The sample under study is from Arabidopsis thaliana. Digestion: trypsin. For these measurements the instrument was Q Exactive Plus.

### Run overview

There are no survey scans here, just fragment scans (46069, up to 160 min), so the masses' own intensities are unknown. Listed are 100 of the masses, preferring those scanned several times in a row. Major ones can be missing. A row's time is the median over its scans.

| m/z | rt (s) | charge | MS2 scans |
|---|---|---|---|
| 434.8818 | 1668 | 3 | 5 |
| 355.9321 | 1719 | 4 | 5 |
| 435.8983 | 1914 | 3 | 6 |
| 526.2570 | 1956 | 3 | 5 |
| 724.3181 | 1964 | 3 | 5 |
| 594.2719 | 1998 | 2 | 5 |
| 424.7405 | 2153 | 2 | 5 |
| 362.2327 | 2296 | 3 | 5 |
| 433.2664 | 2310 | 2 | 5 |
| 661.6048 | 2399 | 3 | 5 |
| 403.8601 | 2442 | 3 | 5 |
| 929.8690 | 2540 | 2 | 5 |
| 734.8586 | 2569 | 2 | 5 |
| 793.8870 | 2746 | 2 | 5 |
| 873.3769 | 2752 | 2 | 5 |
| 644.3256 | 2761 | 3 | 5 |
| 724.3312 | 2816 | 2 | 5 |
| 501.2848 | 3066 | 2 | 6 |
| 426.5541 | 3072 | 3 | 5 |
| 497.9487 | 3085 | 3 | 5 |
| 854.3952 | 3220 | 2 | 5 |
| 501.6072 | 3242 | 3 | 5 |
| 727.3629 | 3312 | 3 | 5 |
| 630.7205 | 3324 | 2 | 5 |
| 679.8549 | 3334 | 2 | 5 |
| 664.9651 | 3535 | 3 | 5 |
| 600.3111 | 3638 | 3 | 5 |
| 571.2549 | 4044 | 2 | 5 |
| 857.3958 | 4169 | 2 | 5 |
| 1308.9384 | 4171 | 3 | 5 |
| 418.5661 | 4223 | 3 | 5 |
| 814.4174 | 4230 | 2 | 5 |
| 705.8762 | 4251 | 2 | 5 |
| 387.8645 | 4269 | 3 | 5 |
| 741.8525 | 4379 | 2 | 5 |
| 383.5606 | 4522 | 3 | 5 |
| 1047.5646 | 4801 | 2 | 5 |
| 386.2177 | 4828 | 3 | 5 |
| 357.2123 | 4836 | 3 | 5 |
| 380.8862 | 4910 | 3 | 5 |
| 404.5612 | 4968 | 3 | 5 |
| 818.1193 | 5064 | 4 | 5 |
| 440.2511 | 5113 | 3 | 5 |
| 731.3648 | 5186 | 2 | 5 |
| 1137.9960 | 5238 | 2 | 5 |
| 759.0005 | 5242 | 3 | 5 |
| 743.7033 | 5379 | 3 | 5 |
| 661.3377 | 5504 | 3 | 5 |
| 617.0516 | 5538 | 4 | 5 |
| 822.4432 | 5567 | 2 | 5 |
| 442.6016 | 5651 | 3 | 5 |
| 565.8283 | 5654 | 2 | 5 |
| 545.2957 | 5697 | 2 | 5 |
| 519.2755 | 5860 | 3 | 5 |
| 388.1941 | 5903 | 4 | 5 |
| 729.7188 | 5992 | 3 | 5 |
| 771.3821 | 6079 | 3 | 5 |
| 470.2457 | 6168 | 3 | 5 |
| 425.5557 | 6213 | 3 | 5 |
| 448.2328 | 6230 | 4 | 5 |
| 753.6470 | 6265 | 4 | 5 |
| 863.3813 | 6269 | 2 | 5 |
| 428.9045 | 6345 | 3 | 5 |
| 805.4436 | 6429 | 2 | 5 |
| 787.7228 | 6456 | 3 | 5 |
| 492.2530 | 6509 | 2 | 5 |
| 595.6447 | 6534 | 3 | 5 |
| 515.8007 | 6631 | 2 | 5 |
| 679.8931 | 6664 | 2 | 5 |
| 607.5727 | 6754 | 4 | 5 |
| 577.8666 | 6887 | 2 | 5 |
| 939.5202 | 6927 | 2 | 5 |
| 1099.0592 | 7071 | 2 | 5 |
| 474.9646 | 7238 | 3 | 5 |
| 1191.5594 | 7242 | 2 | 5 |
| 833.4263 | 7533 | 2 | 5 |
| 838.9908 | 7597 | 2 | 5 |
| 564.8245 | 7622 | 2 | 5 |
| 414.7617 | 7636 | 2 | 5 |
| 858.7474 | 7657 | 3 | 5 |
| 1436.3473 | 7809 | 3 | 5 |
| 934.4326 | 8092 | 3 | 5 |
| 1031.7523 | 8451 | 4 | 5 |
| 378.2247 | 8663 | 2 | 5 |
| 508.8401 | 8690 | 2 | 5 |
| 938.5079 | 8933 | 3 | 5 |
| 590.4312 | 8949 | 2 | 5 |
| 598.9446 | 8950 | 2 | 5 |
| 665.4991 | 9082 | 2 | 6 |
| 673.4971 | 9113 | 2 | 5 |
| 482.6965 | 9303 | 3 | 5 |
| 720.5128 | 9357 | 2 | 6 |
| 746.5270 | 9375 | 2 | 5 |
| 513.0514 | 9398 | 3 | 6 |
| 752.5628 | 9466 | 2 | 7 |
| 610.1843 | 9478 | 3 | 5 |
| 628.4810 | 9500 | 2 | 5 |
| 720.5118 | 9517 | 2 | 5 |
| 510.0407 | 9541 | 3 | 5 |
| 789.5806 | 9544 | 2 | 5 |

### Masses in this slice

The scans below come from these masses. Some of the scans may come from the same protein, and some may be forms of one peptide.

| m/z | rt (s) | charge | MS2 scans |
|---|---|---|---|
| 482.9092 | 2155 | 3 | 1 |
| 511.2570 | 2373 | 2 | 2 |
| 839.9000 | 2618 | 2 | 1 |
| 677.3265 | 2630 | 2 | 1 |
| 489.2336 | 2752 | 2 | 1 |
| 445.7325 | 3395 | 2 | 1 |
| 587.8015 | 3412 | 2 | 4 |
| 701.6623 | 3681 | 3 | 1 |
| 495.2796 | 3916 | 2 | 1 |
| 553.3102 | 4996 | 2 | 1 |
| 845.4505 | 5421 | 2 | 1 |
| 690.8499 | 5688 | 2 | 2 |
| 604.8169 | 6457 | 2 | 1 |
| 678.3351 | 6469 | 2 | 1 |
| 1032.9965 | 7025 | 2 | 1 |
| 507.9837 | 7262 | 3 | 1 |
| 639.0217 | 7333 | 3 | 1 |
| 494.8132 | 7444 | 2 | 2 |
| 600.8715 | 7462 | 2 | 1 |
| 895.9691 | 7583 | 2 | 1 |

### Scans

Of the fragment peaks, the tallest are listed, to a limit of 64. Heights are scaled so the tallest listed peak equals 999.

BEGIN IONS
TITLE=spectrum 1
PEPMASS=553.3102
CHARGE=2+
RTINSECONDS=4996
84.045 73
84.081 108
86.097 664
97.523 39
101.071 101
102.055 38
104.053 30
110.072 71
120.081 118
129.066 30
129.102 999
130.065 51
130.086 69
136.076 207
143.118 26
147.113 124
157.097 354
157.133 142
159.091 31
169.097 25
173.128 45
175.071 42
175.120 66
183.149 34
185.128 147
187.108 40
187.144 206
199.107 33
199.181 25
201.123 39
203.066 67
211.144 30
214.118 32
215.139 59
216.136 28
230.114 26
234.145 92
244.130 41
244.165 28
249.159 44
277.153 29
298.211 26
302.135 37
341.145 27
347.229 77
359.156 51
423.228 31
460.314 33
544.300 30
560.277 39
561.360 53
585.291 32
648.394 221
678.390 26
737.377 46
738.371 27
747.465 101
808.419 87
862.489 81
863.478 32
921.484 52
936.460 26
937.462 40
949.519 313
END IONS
Proposed peptide: GVSDVSTILSK
Confidence: 0.99
Other possibilities: none found
What each peak is: imm(K-17) = 84.08, imm(L/I) = 86.10, a2 = 129.10, y1-17 = 130.09, y1 = 147.11, b2 = 157.10, internal VS-18 = 169.10, internal LS-28 = 173.13, internal SD-28 = 175.07, internal VS = 187.11, internal TI-28 = 187.14, internal LS = 201.12, internal SD = 203.07, internal TI = 215.14, a3 = 216.14, y2 = 234.15, b3 = 244.13, internal VSD = 302.14, b4-18 = 341.15, y3 = 347.23, b4 = 359.16, y4 = 460.31, p-18^2 = 544.30, y5 = 561.36, y6 = 648.39, y7 = 747.47, y8 = 862.49, y9 = 949.52

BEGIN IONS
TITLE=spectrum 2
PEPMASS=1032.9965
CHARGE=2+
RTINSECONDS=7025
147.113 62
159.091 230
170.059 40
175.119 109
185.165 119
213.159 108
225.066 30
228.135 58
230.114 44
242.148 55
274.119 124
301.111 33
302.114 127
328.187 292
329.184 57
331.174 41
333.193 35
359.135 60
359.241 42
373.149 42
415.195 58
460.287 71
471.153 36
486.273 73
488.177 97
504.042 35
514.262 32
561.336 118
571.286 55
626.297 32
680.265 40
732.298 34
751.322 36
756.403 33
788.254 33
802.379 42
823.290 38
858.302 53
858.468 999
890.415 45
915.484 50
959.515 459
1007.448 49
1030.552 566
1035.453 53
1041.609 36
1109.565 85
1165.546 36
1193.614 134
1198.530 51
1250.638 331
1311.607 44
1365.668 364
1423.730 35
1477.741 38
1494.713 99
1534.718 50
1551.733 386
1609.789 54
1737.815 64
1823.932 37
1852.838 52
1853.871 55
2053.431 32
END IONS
Proposed peptide: VLDWGEDGYATPAETTALR
Confidence: 0.99
Other possibilities: none found
What each peak is: imm(W) = 159.09, y1 = 175.12, a2 = 185.17, b2 = 213.16, internal DW-28 = 274.12, internal DW = 302.11, b3 = 328.19, internal DWG = 359.14, y3 = 359.24, internal WGE = 373.15, internal LDW = 415.20, y4 = 460.29, a4 = 486.27, internal DWGE = 488.18, b4 = 514.26, y5 = 561.34, b5 = 571.29, y8 = 858.47, y9 = 959.52, a9 = 1007.45, y10 = 1030.55, b9 = 1035.45, y11 = 1193.61, y12 = 1250.64, y13 = 1365.67, y14 = 1494.71, y15-17 = 1534.72, y15 = 1551.73, y16 = 1737.82, y17 = 1852.84

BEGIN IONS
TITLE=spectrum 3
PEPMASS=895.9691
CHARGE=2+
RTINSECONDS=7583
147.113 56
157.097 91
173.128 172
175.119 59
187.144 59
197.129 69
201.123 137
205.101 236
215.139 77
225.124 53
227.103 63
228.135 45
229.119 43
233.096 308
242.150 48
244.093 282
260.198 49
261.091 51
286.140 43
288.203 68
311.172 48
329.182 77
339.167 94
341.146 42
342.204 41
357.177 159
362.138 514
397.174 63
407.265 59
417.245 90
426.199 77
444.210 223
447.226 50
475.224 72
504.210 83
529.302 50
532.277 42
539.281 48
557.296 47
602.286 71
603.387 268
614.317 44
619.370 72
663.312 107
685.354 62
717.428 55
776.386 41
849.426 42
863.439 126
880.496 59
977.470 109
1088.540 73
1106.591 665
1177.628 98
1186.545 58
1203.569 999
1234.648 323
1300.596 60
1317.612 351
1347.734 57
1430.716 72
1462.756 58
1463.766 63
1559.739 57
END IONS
Proposed peptide: SLQDLGAPEYNPVFLK
Confidence: 0.99
Other possibilities: none found
What each peak is: y1 = 147.11, a2 = 173.13, b2 = 201.12, internal LGA = 242.15, y2 = 260.20, internal DLG = 286.14, b3-18 = 311.17, b3 = 329.18, internal LQD = 357.18, y3 = 407.27, b4-18 = 426.20, b4 = 444.21, internal PEYN = 504.21, a5 = 529.30, b5-18 = 539.28, b5 = 557.30, y5 = 603.39, b6 = 614.32, b7 = 685.35, y6 = 717.43, y7 = 880.50, y9 = 1106.59, y10 = 1177.63, y11 = 1234.65, y12 = 1347.73, y13 = 1462.76, y13 isotope = 1463.77
Another precursor seems to contribute: TMEINPENSIMDELR (2+, m/z 896.41): y1 = 175.12, b2 = 233.10, y2 = 288.20, b3 = 362.14, y3 = 417.25, b4 = 475.22, y4 = 532.28, y5 = 663.31, y8 = 977.47, y10 = 1203.57, y11 = 1317.61, y13 = 1559.74

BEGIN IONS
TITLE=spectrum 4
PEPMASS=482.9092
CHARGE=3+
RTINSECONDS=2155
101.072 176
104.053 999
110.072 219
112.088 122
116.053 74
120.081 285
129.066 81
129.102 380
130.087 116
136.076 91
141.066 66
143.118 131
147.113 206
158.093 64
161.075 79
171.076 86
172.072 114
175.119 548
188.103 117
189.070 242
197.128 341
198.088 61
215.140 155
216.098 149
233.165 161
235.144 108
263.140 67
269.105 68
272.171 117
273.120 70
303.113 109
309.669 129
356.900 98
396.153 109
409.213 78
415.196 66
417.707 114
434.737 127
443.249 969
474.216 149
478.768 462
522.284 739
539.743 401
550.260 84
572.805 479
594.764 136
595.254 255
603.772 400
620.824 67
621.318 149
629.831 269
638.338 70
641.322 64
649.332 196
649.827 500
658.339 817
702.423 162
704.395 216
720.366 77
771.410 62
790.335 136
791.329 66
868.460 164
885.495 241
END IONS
Proposed peptide: MGNTSAPSSSVRPR
Confidence: 0.99
Other possibilities: none found
What each peak is: imm(M) = 104.05, imm(R-17) = 112.09, y1-17 = 158.09, a2 = 161.08, internal GN = 172.07, y1 = 175.12, internal NT-28 = 188.10, b2 = 189.07, internal NT-18 = 198.09, internal NT = 216.10, y2 = 272.17, internal GNT = 273.12, b3 = 303.11, y8-17^2 = 434.74, y8^2 = 443.25, y9^2 = 478.77, y10^2 = 522.28, y11^2 = 572.81, y12-18^2 = 620.82, y12-17^2 = 621.32, y12^2 = 629.83, y13-18^2 = 649.33, y13-17^2 = 649.83, y13^2 = 658.34, y7-17 = 771.41, y8-17 = 868.46, y8 = 885.50

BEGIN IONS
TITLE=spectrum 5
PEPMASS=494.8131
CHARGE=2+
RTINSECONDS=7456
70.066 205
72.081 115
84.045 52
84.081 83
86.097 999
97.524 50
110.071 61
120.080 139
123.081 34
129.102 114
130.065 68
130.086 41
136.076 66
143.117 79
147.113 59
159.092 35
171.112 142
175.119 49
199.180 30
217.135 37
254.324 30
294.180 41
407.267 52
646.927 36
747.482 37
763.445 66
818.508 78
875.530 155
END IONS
Proposed peptide: IGALNLLFK
Confidence: 0.99
Other possibilities: none found
What each peak is: imm(K-17) = 84.08, imm(L/I) = 86.10, imm(F) = 120.08, y1-18 = 129.10, y1-17 = 130.09, a2 = 143.12, y1 = 147.11, b2 = 171.11, y2 = 294.18, y3 = 407.27, y6 = 747.48, y7 = 818.51, y8 = 875.53

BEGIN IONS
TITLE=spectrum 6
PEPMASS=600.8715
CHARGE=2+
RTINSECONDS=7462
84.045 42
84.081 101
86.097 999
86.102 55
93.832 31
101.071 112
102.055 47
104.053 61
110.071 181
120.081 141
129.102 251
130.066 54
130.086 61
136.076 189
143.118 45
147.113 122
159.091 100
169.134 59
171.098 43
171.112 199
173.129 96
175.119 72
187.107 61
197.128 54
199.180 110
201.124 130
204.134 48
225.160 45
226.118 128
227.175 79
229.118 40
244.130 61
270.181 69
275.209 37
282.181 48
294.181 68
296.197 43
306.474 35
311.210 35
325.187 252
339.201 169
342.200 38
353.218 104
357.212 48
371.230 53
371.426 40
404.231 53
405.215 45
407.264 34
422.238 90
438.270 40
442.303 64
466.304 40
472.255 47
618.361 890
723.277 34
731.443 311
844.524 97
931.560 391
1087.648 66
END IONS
Proposed peptide: LGVSLLPVQFK
Confidence: 0.99
Other possibilities: none found
What each peak is: imm(Q-17) = 84.05, imm(K-17) = 84.08, imm(L/I) = 86.10, imm(Q) = 101.07, imm(F) = 120.08, y1-18 = 129.10, y1-17 = 130.09, a2 = 143.12, y1 = 147.11, internal PV-28 = 169.13, b2 = 171.11, internal SL-28 = 173.13, internal VS = 187.11, internal PV = 197.13, internal LL-28 = 199.18, internal SL = 201.12, internal GVS-18 = 226.12, internal LL = 227.18, internal GVS = 244.13, b3 = 270.18, y2 = 294.18, internal PVQ = 325.19, b4-18 = 339.20, b4 = 357.21, y3-18 = 404.23, y3-17 = 405.22, y3 = 422.24, internal LPVQ = 438.27, internal PVQF = 472.26, y5 = 618.36, y6 = 731.44, y7 = 844.52, y8 = 931.56, y10 = 1087.65

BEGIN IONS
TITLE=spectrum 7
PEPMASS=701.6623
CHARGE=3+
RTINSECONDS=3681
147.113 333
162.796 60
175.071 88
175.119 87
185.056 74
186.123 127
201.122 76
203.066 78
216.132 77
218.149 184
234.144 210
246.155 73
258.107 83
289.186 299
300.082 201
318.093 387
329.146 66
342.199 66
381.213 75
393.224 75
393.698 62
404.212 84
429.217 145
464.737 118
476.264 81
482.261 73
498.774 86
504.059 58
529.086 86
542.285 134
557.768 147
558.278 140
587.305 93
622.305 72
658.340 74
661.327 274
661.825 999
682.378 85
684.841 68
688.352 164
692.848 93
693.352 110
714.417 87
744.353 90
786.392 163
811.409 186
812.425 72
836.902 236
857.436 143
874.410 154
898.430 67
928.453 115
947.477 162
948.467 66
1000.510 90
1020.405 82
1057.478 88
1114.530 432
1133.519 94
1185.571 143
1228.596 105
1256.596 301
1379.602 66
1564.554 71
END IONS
Proposed peptide: DSDIGKDSSDSGKESITFSK
Confidence: 0.99
Other possibilities: none found
What each peak is: y1 = 147.11, a2 = 175.07, b2-18 = 185.06, b2 = 203.07, y2-18 = 216.13, y2 = 234.14, b3-18 = 300.08, b3 = 318.09, y3 = 381.21, y4 = 482.26, y9^2 = 498.77, y10^2 = 542.29, y6 = 682.38, y14^2 = 744.35, y7 = 811.41, y16^2 = 836.90, b10 = 1020.41

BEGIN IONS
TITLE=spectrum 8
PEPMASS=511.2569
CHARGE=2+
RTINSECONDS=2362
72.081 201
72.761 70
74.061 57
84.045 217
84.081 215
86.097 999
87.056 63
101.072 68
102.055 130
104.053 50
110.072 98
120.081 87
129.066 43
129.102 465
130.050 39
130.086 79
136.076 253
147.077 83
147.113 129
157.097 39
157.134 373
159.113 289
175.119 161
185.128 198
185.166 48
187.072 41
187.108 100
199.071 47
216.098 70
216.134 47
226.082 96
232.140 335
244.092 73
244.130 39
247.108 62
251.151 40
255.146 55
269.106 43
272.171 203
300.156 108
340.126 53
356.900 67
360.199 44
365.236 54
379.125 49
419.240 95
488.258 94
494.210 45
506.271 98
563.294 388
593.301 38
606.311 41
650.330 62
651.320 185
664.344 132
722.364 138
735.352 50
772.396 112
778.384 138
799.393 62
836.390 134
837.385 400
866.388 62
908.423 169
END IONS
Proposed peptide: LADAYQNAR
Confidence: 0.99
Other possibilities: none found
What each peak is: imm(Q-17) = 84.05, imm(L/I) = 86.10, imm(N) = 87.06, imm(Q) = 101.07, imm(Y) = 136.08, a2 = 157.13, y1 = 175.12, b2 = 185.13, b3 = 300.16, y3 = 360.20, y4 = 488.26, y5 = 651.32, y6 = 722.36, y7 = 837.39, y8 = 908.42

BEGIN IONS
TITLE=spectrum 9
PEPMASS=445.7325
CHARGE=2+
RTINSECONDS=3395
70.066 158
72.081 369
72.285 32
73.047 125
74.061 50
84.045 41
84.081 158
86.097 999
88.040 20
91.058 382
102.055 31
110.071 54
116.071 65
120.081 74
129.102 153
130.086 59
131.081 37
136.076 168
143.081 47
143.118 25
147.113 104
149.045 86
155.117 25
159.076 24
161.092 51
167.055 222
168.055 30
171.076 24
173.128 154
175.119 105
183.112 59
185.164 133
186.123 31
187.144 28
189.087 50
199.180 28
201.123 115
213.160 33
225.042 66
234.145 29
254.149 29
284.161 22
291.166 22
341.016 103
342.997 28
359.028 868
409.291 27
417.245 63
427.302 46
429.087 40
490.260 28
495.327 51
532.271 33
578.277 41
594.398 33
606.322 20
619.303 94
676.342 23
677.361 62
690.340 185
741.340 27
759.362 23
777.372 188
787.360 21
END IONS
Proposed peptide: LSASDIER
Confidence: 0.99
Other possibilities: none found
What each peak is: imm(E-18) = 84.05, imm(L/I) = 86.10, imm(D) = 88.04, imm(E) = 102.06, a2 = 173.13, y1 = 175.12, b2-18 = 183.11, b2 = 201.12, b3-18 = 254.15, y3 = 417.25, y4 = 532.27, y5 = 619.30, y6 = 690.34, y7-18 = 759.36, y7 = 777.37

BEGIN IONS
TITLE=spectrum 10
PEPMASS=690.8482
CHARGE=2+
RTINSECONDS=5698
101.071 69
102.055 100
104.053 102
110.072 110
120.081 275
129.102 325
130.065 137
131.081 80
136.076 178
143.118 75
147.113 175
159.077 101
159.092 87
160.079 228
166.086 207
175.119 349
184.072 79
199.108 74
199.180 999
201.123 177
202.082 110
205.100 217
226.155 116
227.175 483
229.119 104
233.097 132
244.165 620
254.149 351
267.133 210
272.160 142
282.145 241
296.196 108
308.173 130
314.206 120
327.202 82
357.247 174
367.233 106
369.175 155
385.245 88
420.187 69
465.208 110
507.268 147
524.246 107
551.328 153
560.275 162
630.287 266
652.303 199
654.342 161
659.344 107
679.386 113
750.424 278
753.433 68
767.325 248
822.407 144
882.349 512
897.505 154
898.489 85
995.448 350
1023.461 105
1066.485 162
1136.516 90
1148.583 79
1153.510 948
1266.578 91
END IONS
Proposed peptide: ILSALDDQSFDR picked at isotope +1
Confidence: 0.99
Other possibilities: none found
What each peak is: imm(Q) = 101.07, imm(F) = 120.08, internal SA-28 = 131.08, internal SA = 159.08, y1 = 175.12, a2 = 199.18, internal LS = 201.12, b2 = 227.18, internal LD = 229.12, internal LSA-18 = 254.15, internal LSA = 272.16, b3-18 = 296.20, b3 = 314.21, a4 = 357.25, b4-18 = 367.23, b4 = 385.25, y3-17 = 420.19, y4 = 524.25, y5 = 652.30, y6 = 767.33, y7 = 882.35, y8 = 995.45, y9 = 1066.49, y10 = 1153.51, y11 = 1266.58

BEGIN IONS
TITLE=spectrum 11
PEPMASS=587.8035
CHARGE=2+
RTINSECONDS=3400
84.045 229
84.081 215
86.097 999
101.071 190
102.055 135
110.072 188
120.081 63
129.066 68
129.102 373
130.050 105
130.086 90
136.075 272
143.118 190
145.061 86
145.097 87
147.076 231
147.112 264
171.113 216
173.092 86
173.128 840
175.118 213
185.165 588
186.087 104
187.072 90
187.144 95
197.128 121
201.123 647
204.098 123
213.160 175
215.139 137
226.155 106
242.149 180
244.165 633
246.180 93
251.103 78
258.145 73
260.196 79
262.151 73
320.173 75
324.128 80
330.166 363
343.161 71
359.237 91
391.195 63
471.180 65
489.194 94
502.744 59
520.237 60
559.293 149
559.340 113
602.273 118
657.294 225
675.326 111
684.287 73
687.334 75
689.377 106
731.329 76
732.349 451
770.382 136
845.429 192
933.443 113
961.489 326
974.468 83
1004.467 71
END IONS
Proposed peptide: SLEIGSGTADPK
Confidence: 0.99
Other possibilities: none found
What each peak is: imm(E-18) = 84.05, imm(K-17) = 84.08, imm(L/I) = 86.10, imm(E) = 102.06, y1-18 = 129.10, y1-17 = 130.09, y1 = 147.11, a2 = 173.13, b2 = 201.12, y2-18 = 226.16, y2 = 244.17, internal IGS = 258.15, b3 = 330.17, y7 = 675.33, y8 = 732.35, y9 = 845.43, y10 = 974.47

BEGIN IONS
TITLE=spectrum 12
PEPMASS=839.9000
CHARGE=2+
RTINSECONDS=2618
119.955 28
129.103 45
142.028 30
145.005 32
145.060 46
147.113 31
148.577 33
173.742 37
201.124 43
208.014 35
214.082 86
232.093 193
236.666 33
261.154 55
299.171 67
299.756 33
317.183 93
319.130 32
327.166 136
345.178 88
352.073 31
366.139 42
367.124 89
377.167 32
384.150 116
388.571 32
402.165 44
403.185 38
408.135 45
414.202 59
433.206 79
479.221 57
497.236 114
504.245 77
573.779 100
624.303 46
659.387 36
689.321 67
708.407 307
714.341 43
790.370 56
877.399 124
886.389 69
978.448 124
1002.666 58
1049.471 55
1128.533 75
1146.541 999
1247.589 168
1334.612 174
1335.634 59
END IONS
Proposed peptide: SGSLSTPATSTGQAGDNK
Confidence: 0.99
Other possibilities: none found
What each peak is: y1-18 = 129.10, b2 = 145.06, y1 = 147.11, internal SL = 201.12, b3-18 = 214.08, b3 = 232.09, y2 = 261.15, a4 = 317.18, b4-18 = 327.17, b4 = 345.18, b5-18 = 414.20, y4 = 433.21, y5 = 504.25, y12^2 = 573.78, y13^2 = 624.30, y7 = 689.32, y8 = 790.37, y9 = 877.40, y10 = 978.45, y12-18 = 1128.53, y12 = 1146.54, y13 = 1247.59, y14 = 1334.61

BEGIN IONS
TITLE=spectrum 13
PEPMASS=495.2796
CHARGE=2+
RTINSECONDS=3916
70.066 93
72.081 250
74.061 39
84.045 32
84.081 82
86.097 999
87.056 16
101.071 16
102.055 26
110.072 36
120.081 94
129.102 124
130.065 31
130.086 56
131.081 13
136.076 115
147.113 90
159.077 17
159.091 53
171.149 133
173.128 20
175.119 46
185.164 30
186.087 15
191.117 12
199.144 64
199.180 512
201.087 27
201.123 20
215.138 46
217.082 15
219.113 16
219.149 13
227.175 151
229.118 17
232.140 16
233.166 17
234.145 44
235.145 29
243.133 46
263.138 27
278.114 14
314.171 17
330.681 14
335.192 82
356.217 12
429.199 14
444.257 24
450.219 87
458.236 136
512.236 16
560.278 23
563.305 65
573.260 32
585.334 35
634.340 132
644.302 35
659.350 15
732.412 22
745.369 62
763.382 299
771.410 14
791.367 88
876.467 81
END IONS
Proposed peptide: LLEAIDTSK
Confidence: 0.99
Other possibilities: none found
What each peak is: imm(T) = 74.06, imm(E-18) = 84.05, imm(K-17) = 84.08, imm(L/I) = 86.10, imm(E) = 102.06, y1-18 = 129.10, y1-17 = 130.09, y1 = 147.11, a2 = 199.18, internal EA = 201.09, internal ID-28 = 201.12, internal LE-28 = 215.14, internal DT = 217.08, b2 = 227.18, internal ID = 229.12, y2 = 234.15, internal LE = 243.13, internal LEA = 314.17, y3 = 335.19, b3 = 356.22, internal EAID = 429.20, y4 = 450.22, y5 = 563.31, y6 = 634.34, y7-18 = 745.37, y7 = 763.38, y8 = 876.47

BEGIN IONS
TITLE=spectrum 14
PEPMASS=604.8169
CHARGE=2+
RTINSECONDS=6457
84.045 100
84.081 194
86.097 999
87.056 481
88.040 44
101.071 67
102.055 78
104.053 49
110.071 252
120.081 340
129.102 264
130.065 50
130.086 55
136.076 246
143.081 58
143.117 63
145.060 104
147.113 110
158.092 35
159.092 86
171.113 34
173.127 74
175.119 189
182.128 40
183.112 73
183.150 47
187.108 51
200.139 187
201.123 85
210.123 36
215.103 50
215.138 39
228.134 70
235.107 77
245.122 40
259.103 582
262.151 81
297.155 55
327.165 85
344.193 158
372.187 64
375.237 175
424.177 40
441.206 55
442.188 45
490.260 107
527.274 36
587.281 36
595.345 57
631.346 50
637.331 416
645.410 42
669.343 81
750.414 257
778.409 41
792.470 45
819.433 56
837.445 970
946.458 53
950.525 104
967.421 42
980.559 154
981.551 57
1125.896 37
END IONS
Proposed peptide: SGNISIFDISR
Confidence: 0.99
Other possibilities: none found
What each peak is: imm(L/I) = 86.10, imm(N) = 87.06, imm(D) = 88.04, imm(F) = 120.08, b2 = 145.06, y1-17 = 158.09, internal IS-28 = 173.13, y1 = 175.12, internal IS-18 = 183.11, internal NI-28 = 200.14, internal IS = 201.12, internal NI = 228.13, y2-17 = 245.12, b3 = 259.10, y2 = 262.15, a4 = 344.19, b4 = 372.19, y3 = 375.24, b5-18 = 441.21, b5-17 = 442.19, y4 = 490.26, y5 = 637.33, y6 = 750.41, y7-18 = 819.43, y7 = 837.45, y8 = 950.53

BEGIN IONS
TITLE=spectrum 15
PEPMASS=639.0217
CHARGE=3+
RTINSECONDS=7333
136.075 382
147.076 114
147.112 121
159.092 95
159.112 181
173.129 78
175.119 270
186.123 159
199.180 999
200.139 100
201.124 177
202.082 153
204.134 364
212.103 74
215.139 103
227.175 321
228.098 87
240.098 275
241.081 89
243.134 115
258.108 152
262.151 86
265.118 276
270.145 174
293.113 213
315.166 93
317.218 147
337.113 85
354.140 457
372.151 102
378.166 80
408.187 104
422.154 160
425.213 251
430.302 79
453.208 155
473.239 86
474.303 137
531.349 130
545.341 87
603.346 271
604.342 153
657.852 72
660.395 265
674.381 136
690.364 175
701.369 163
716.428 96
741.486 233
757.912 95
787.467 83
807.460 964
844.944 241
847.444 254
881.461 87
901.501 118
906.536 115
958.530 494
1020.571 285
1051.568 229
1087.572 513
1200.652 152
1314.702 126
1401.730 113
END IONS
Proposed peptide: LLSSLSNLEGNLEELKR
Confidence: 0.99
Other possibilities: none found
What each peak is: y1 = 175.12, a2 = 199.18, y3-17^2 = 200.14, b2 = 227.18, internal LSN = 315.17, y4 = 545.34, y11^2 = 657.85, y5 = 674.38, y12^2 = 701.37, y13^2 = 757.91, y6 = 787.47, y15^2 = 844.94, y7 = 901.50, y8 = 958.53, y9 = 1087.57, y10 = 1200.65, y11 = 1314.70, y12 = 1401.73
Another precursor seems to contribute: EQNVFETLIGK (2+, m/z 639.34): y1 = 147.11, y2 = 204.13, b2 = 258.11, y3 = 317.22, b3 = 372.15, y4 = 430.30, y5 = 531.35, y6 = 660.40, y7 = 807.46, y9 = 1020.57

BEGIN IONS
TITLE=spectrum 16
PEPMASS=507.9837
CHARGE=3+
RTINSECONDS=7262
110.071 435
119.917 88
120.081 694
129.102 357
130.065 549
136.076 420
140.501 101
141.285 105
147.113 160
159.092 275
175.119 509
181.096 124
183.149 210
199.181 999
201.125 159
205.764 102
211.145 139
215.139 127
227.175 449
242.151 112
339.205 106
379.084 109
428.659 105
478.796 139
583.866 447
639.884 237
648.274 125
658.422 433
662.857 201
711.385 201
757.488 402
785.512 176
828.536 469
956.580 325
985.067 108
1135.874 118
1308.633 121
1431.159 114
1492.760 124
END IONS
Proposed peptide: ILEPLQAVEILKR
Confidence: 0.99
Other possibilities: none found
What each peak is: y1 = 175.12, internal PL-28 = 183.15, a2 = 199.18, internal PL = 211.15, b2 = 227.18, internal LQ = 242.15, y8^2 = 478.80, y10^2 = 583.87, y11-17^2 = 639.88, y5 = 658.42, y6 = 757.49, y7 = 828.54, y8 = 956.58

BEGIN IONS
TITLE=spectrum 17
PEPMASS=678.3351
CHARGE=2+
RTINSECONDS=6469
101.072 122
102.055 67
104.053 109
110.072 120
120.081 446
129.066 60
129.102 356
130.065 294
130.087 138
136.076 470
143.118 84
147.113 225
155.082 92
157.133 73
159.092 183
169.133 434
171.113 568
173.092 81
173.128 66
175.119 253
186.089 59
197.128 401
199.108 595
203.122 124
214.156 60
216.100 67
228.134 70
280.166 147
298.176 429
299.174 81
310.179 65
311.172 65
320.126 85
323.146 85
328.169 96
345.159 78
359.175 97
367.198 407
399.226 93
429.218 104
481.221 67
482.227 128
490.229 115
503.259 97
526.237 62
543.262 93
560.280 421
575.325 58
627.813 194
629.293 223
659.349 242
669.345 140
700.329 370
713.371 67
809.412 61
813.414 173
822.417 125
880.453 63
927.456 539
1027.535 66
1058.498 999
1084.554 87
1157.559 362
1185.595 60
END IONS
Proposed peptide: TPVMNLAFDGYK
Confidence: 0.99
Other possibilities: none found
What each peak is: imm(M) = 104.05, imm(F) = 120.08, y1-18 = 129.10, y1-17 = 130.09, imm(Y) = 136.08, y1 = 147.11, internal PV-28 = 169.13, a2 = 171.11, internal PV = 197.13, b2 = 199.11, internal NL = 228.13, b3-18 = 280.17, b3 = 298.18, y2 = 310.18, internal FDG = 320.13, internal PVM = 328.17, internal VMN = 345.16, internal MNL = 359.18, y3 = 367.20, b4 = 429.22, y4 = 482.23, b5-17 = 526.24, b5 = 543.26, y11^2 = 627.81, y5 = 629.29, y6 = 700.33, y7 = 813.41, y8 = 927.46, y9 = 1058.50, y10 = 1157.56

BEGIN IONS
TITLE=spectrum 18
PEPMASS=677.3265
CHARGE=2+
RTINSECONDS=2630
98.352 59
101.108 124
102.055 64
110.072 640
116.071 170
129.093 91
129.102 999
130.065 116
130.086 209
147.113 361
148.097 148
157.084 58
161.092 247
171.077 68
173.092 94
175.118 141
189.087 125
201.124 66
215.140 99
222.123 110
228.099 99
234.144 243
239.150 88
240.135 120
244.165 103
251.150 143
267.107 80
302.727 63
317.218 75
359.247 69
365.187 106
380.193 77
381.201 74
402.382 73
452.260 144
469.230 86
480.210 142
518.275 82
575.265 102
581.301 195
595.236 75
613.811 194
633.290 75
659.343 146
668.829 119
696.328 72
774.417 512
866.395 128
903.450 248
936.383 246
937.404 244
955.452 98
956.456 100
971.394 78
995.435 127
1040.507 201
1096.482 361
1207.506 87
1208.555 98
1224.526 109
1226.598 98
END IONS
Proposed peptide: KQTESLADDMSK picked at isotope +1
Confidence: 0.99
Other possibilities: none found
What each peak is: a1 = 101.11, imm(E) = 102.06, y1-18 = 129.10, y1-17 = 130.09, y1 = 147.11, y2 = 234.14, b2-18 = 239.15, b2-17 = 240.14, y3 = 365.19, y4 = 480.21, y5 = 595.24, y8 = 866.40, y9 = 995.44, y10 = 1096.48, y11-17 = 1207.51, y11 = 1224.53

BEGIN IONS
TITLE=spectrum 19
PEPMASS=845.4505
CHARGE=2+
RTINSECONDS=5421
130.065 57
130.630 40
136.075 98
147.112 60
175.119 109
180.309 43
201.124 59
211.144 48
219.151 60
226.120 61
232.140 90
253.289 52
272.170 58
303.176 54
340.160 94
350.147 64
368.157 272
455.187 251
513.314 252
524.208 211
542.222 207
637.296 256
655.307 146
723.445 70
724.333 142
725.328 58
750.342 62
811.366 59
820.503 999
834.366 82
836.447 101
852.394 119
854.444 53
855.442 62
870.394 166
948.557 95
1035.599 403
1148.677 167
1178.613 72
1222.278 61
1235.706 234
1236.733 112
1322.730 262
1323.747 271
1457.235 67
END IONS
Proposed peptide: (+42.01)-STHSSISQPPLPLAGR
Confidence: 0.99
Other possibilities: none found
What each peak is: y1 = 175.12, internal SI = 201.12, internal PL = 211.14, internal QP = 226.12, y2 = 232.14, y3 = 303.18, a3 = 340.16, b3-18 = 350.15, b3 = 368.16, b4 = 455.19, y5 = 513.31, b5-18 = 524.21, b5 = 542.22, b6-18 = 637.30, b6 = 655.31, y7 = 723.45, b7-18 = 724.33, y8 = 820.50, p-18^2 = 836.45, b8-18 = 852.39, b8 = 870.39, y9 = 948.56, y10 = 1035.60, y11 = 1148.68, y12 = 1235.71, y13 = 1322.73

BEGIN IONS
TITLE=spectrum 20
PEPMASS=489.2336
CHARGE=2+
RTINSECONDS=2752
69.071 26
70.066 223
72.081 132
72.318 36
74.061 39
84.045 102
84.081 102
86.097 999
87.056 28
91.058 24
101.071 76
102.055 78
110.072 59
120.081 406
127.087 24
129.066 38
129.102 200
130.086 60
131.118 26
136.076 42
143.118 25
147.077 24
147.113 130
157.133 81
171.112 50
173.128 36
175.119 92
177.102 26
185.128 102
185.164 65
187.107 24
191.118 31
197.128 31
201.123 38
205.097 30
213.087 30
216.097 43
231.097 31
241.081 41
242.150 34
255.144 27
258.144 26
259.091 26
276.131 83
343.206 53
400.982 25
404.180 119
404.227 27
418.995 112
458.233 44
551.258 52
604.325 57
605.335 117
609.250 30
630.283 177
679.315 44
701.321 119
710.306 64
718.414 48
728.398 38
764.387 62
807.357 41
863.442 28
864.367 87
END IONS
Proposed peptide: IGPTEDSMK
Confidence: 0.99
Other possibilities: none found
What each peak is: imm(P) = 70.07, imm(T) = 74.06, imm(E-18) = 84.05, imm(K-17) = 84.08, imm(L/I) = 86.10, imm(E) = 102.06, y1-18 = 129.10, y1-17 = 130.09, a2 = 143.12, y1 = 147.11, b2 = 171.11, y7^2 = 404.18, y5 = 609.25, y6 = 710.31, y7 = 807.36, y8 = 864.37

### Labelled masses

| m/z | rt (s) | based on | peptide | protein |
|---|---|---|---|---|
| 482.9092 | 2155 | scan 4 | MGNTSAPSSSVRPR | non-specific serine/threonine protein kinase (A0A7G2FDB0) |
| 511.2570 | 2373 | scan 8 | LADAYQNAR | S-adenosyl-L-methionine-dependent methyltransferases superfamily protein (F4I0B5) |
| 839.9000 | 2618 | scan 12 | SGSLSTPATSTGQAGDNK | KTN80.2 |
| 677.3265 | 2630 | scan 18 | KQTESLADDMSK picked at isotope +1 | MIP2 |
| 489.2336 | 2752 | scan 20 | IGPTEDSMK | MIP2 |
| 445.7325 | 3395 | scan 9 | LSASDIER | S-adenosyl-L-methionine-dependent methyltransferases superfamily protein (F4I0B5) |
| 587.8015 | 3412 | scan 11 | SLEIGSGTADPK | hypothetical protein (A0A7G2EX61) |
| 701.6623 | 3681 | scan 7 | DSDIGKDSSDSGKESITFSK | KTN80.2 |
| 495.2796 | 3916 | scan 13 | LLEAIDTSK | hypothetical protein (A0A7G2EX61) |
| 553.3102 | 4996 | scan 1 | GVSDVSTILSK | MIP2 |
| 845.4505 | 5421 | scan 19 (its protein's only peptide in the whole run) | (+42.01)-STHSSISQPPLPLAGR | At3g03980 (rests on one peptide) |
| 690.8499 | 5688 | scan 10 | ILSALDDQSFDR picked at isotope +1 | KTN80.2 |
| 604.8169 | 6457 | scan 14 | SGNISIFDISR | MIP2 |
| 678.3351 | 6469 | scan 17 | TPVMNLAFDGYK | S-adenosyl-L-methionine-dependent methyltransferases superfamily protein (F4I0B5) |
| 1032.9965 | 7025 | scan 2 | VLDWGEDGYATPAETTALR | hypothetical protein (A0A7G2EX61) |
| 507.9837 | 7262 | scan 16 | ILEPLQAVEILKR | MIP2 |
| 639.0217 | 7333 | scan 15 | LLSSLSNLEGNLEELKR | MIP2 |
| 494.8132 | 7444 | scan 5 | IGALNLLFK | MIP2 |
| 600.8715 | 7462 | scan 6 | LGVSLLPVQFK | MIP2 |
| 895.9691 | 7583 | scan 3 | SLQDLGAPEYNPVFLK | MRF1 |

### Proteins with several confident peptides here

- Scans 1, 5, 6, 14, 15, 16, 18 and 20: 8 peptides of MAG2-interacting protein 2 (MIP2, Q9FIN7). These scans cover residues 356-366, 477-487, 502-510, 590-598, 1056-1066, 1416-1427, 1725-1737 and 1901-1917 of its 2376 residues.
- Scans 2, 11 and 13: 3 peptides of hypothetical protein (AT9943_LOCUS14375, A0A7G2EX61). These scans cover residues 11-22, 111-129 and 358-366 of its 748 residues.
- Scans 7, 10 and 12: 3 peptides of Katanin p80 WD40 repeat-containing subunit B1 homolog KTN80.2 (KTN80.2, F4HTH8). These scans cover residues 317-328, 364-381 and 392-411 of its 1181 residues.
- Scans 8, 9 and 17: 3 peptides of S-adenosyl-L-methionine-dependent methyltransferases superfamily protein (At1g55450, F4I0B5). These scans cover residues 8-16, 172-183 and 267-274 of its 320 residues.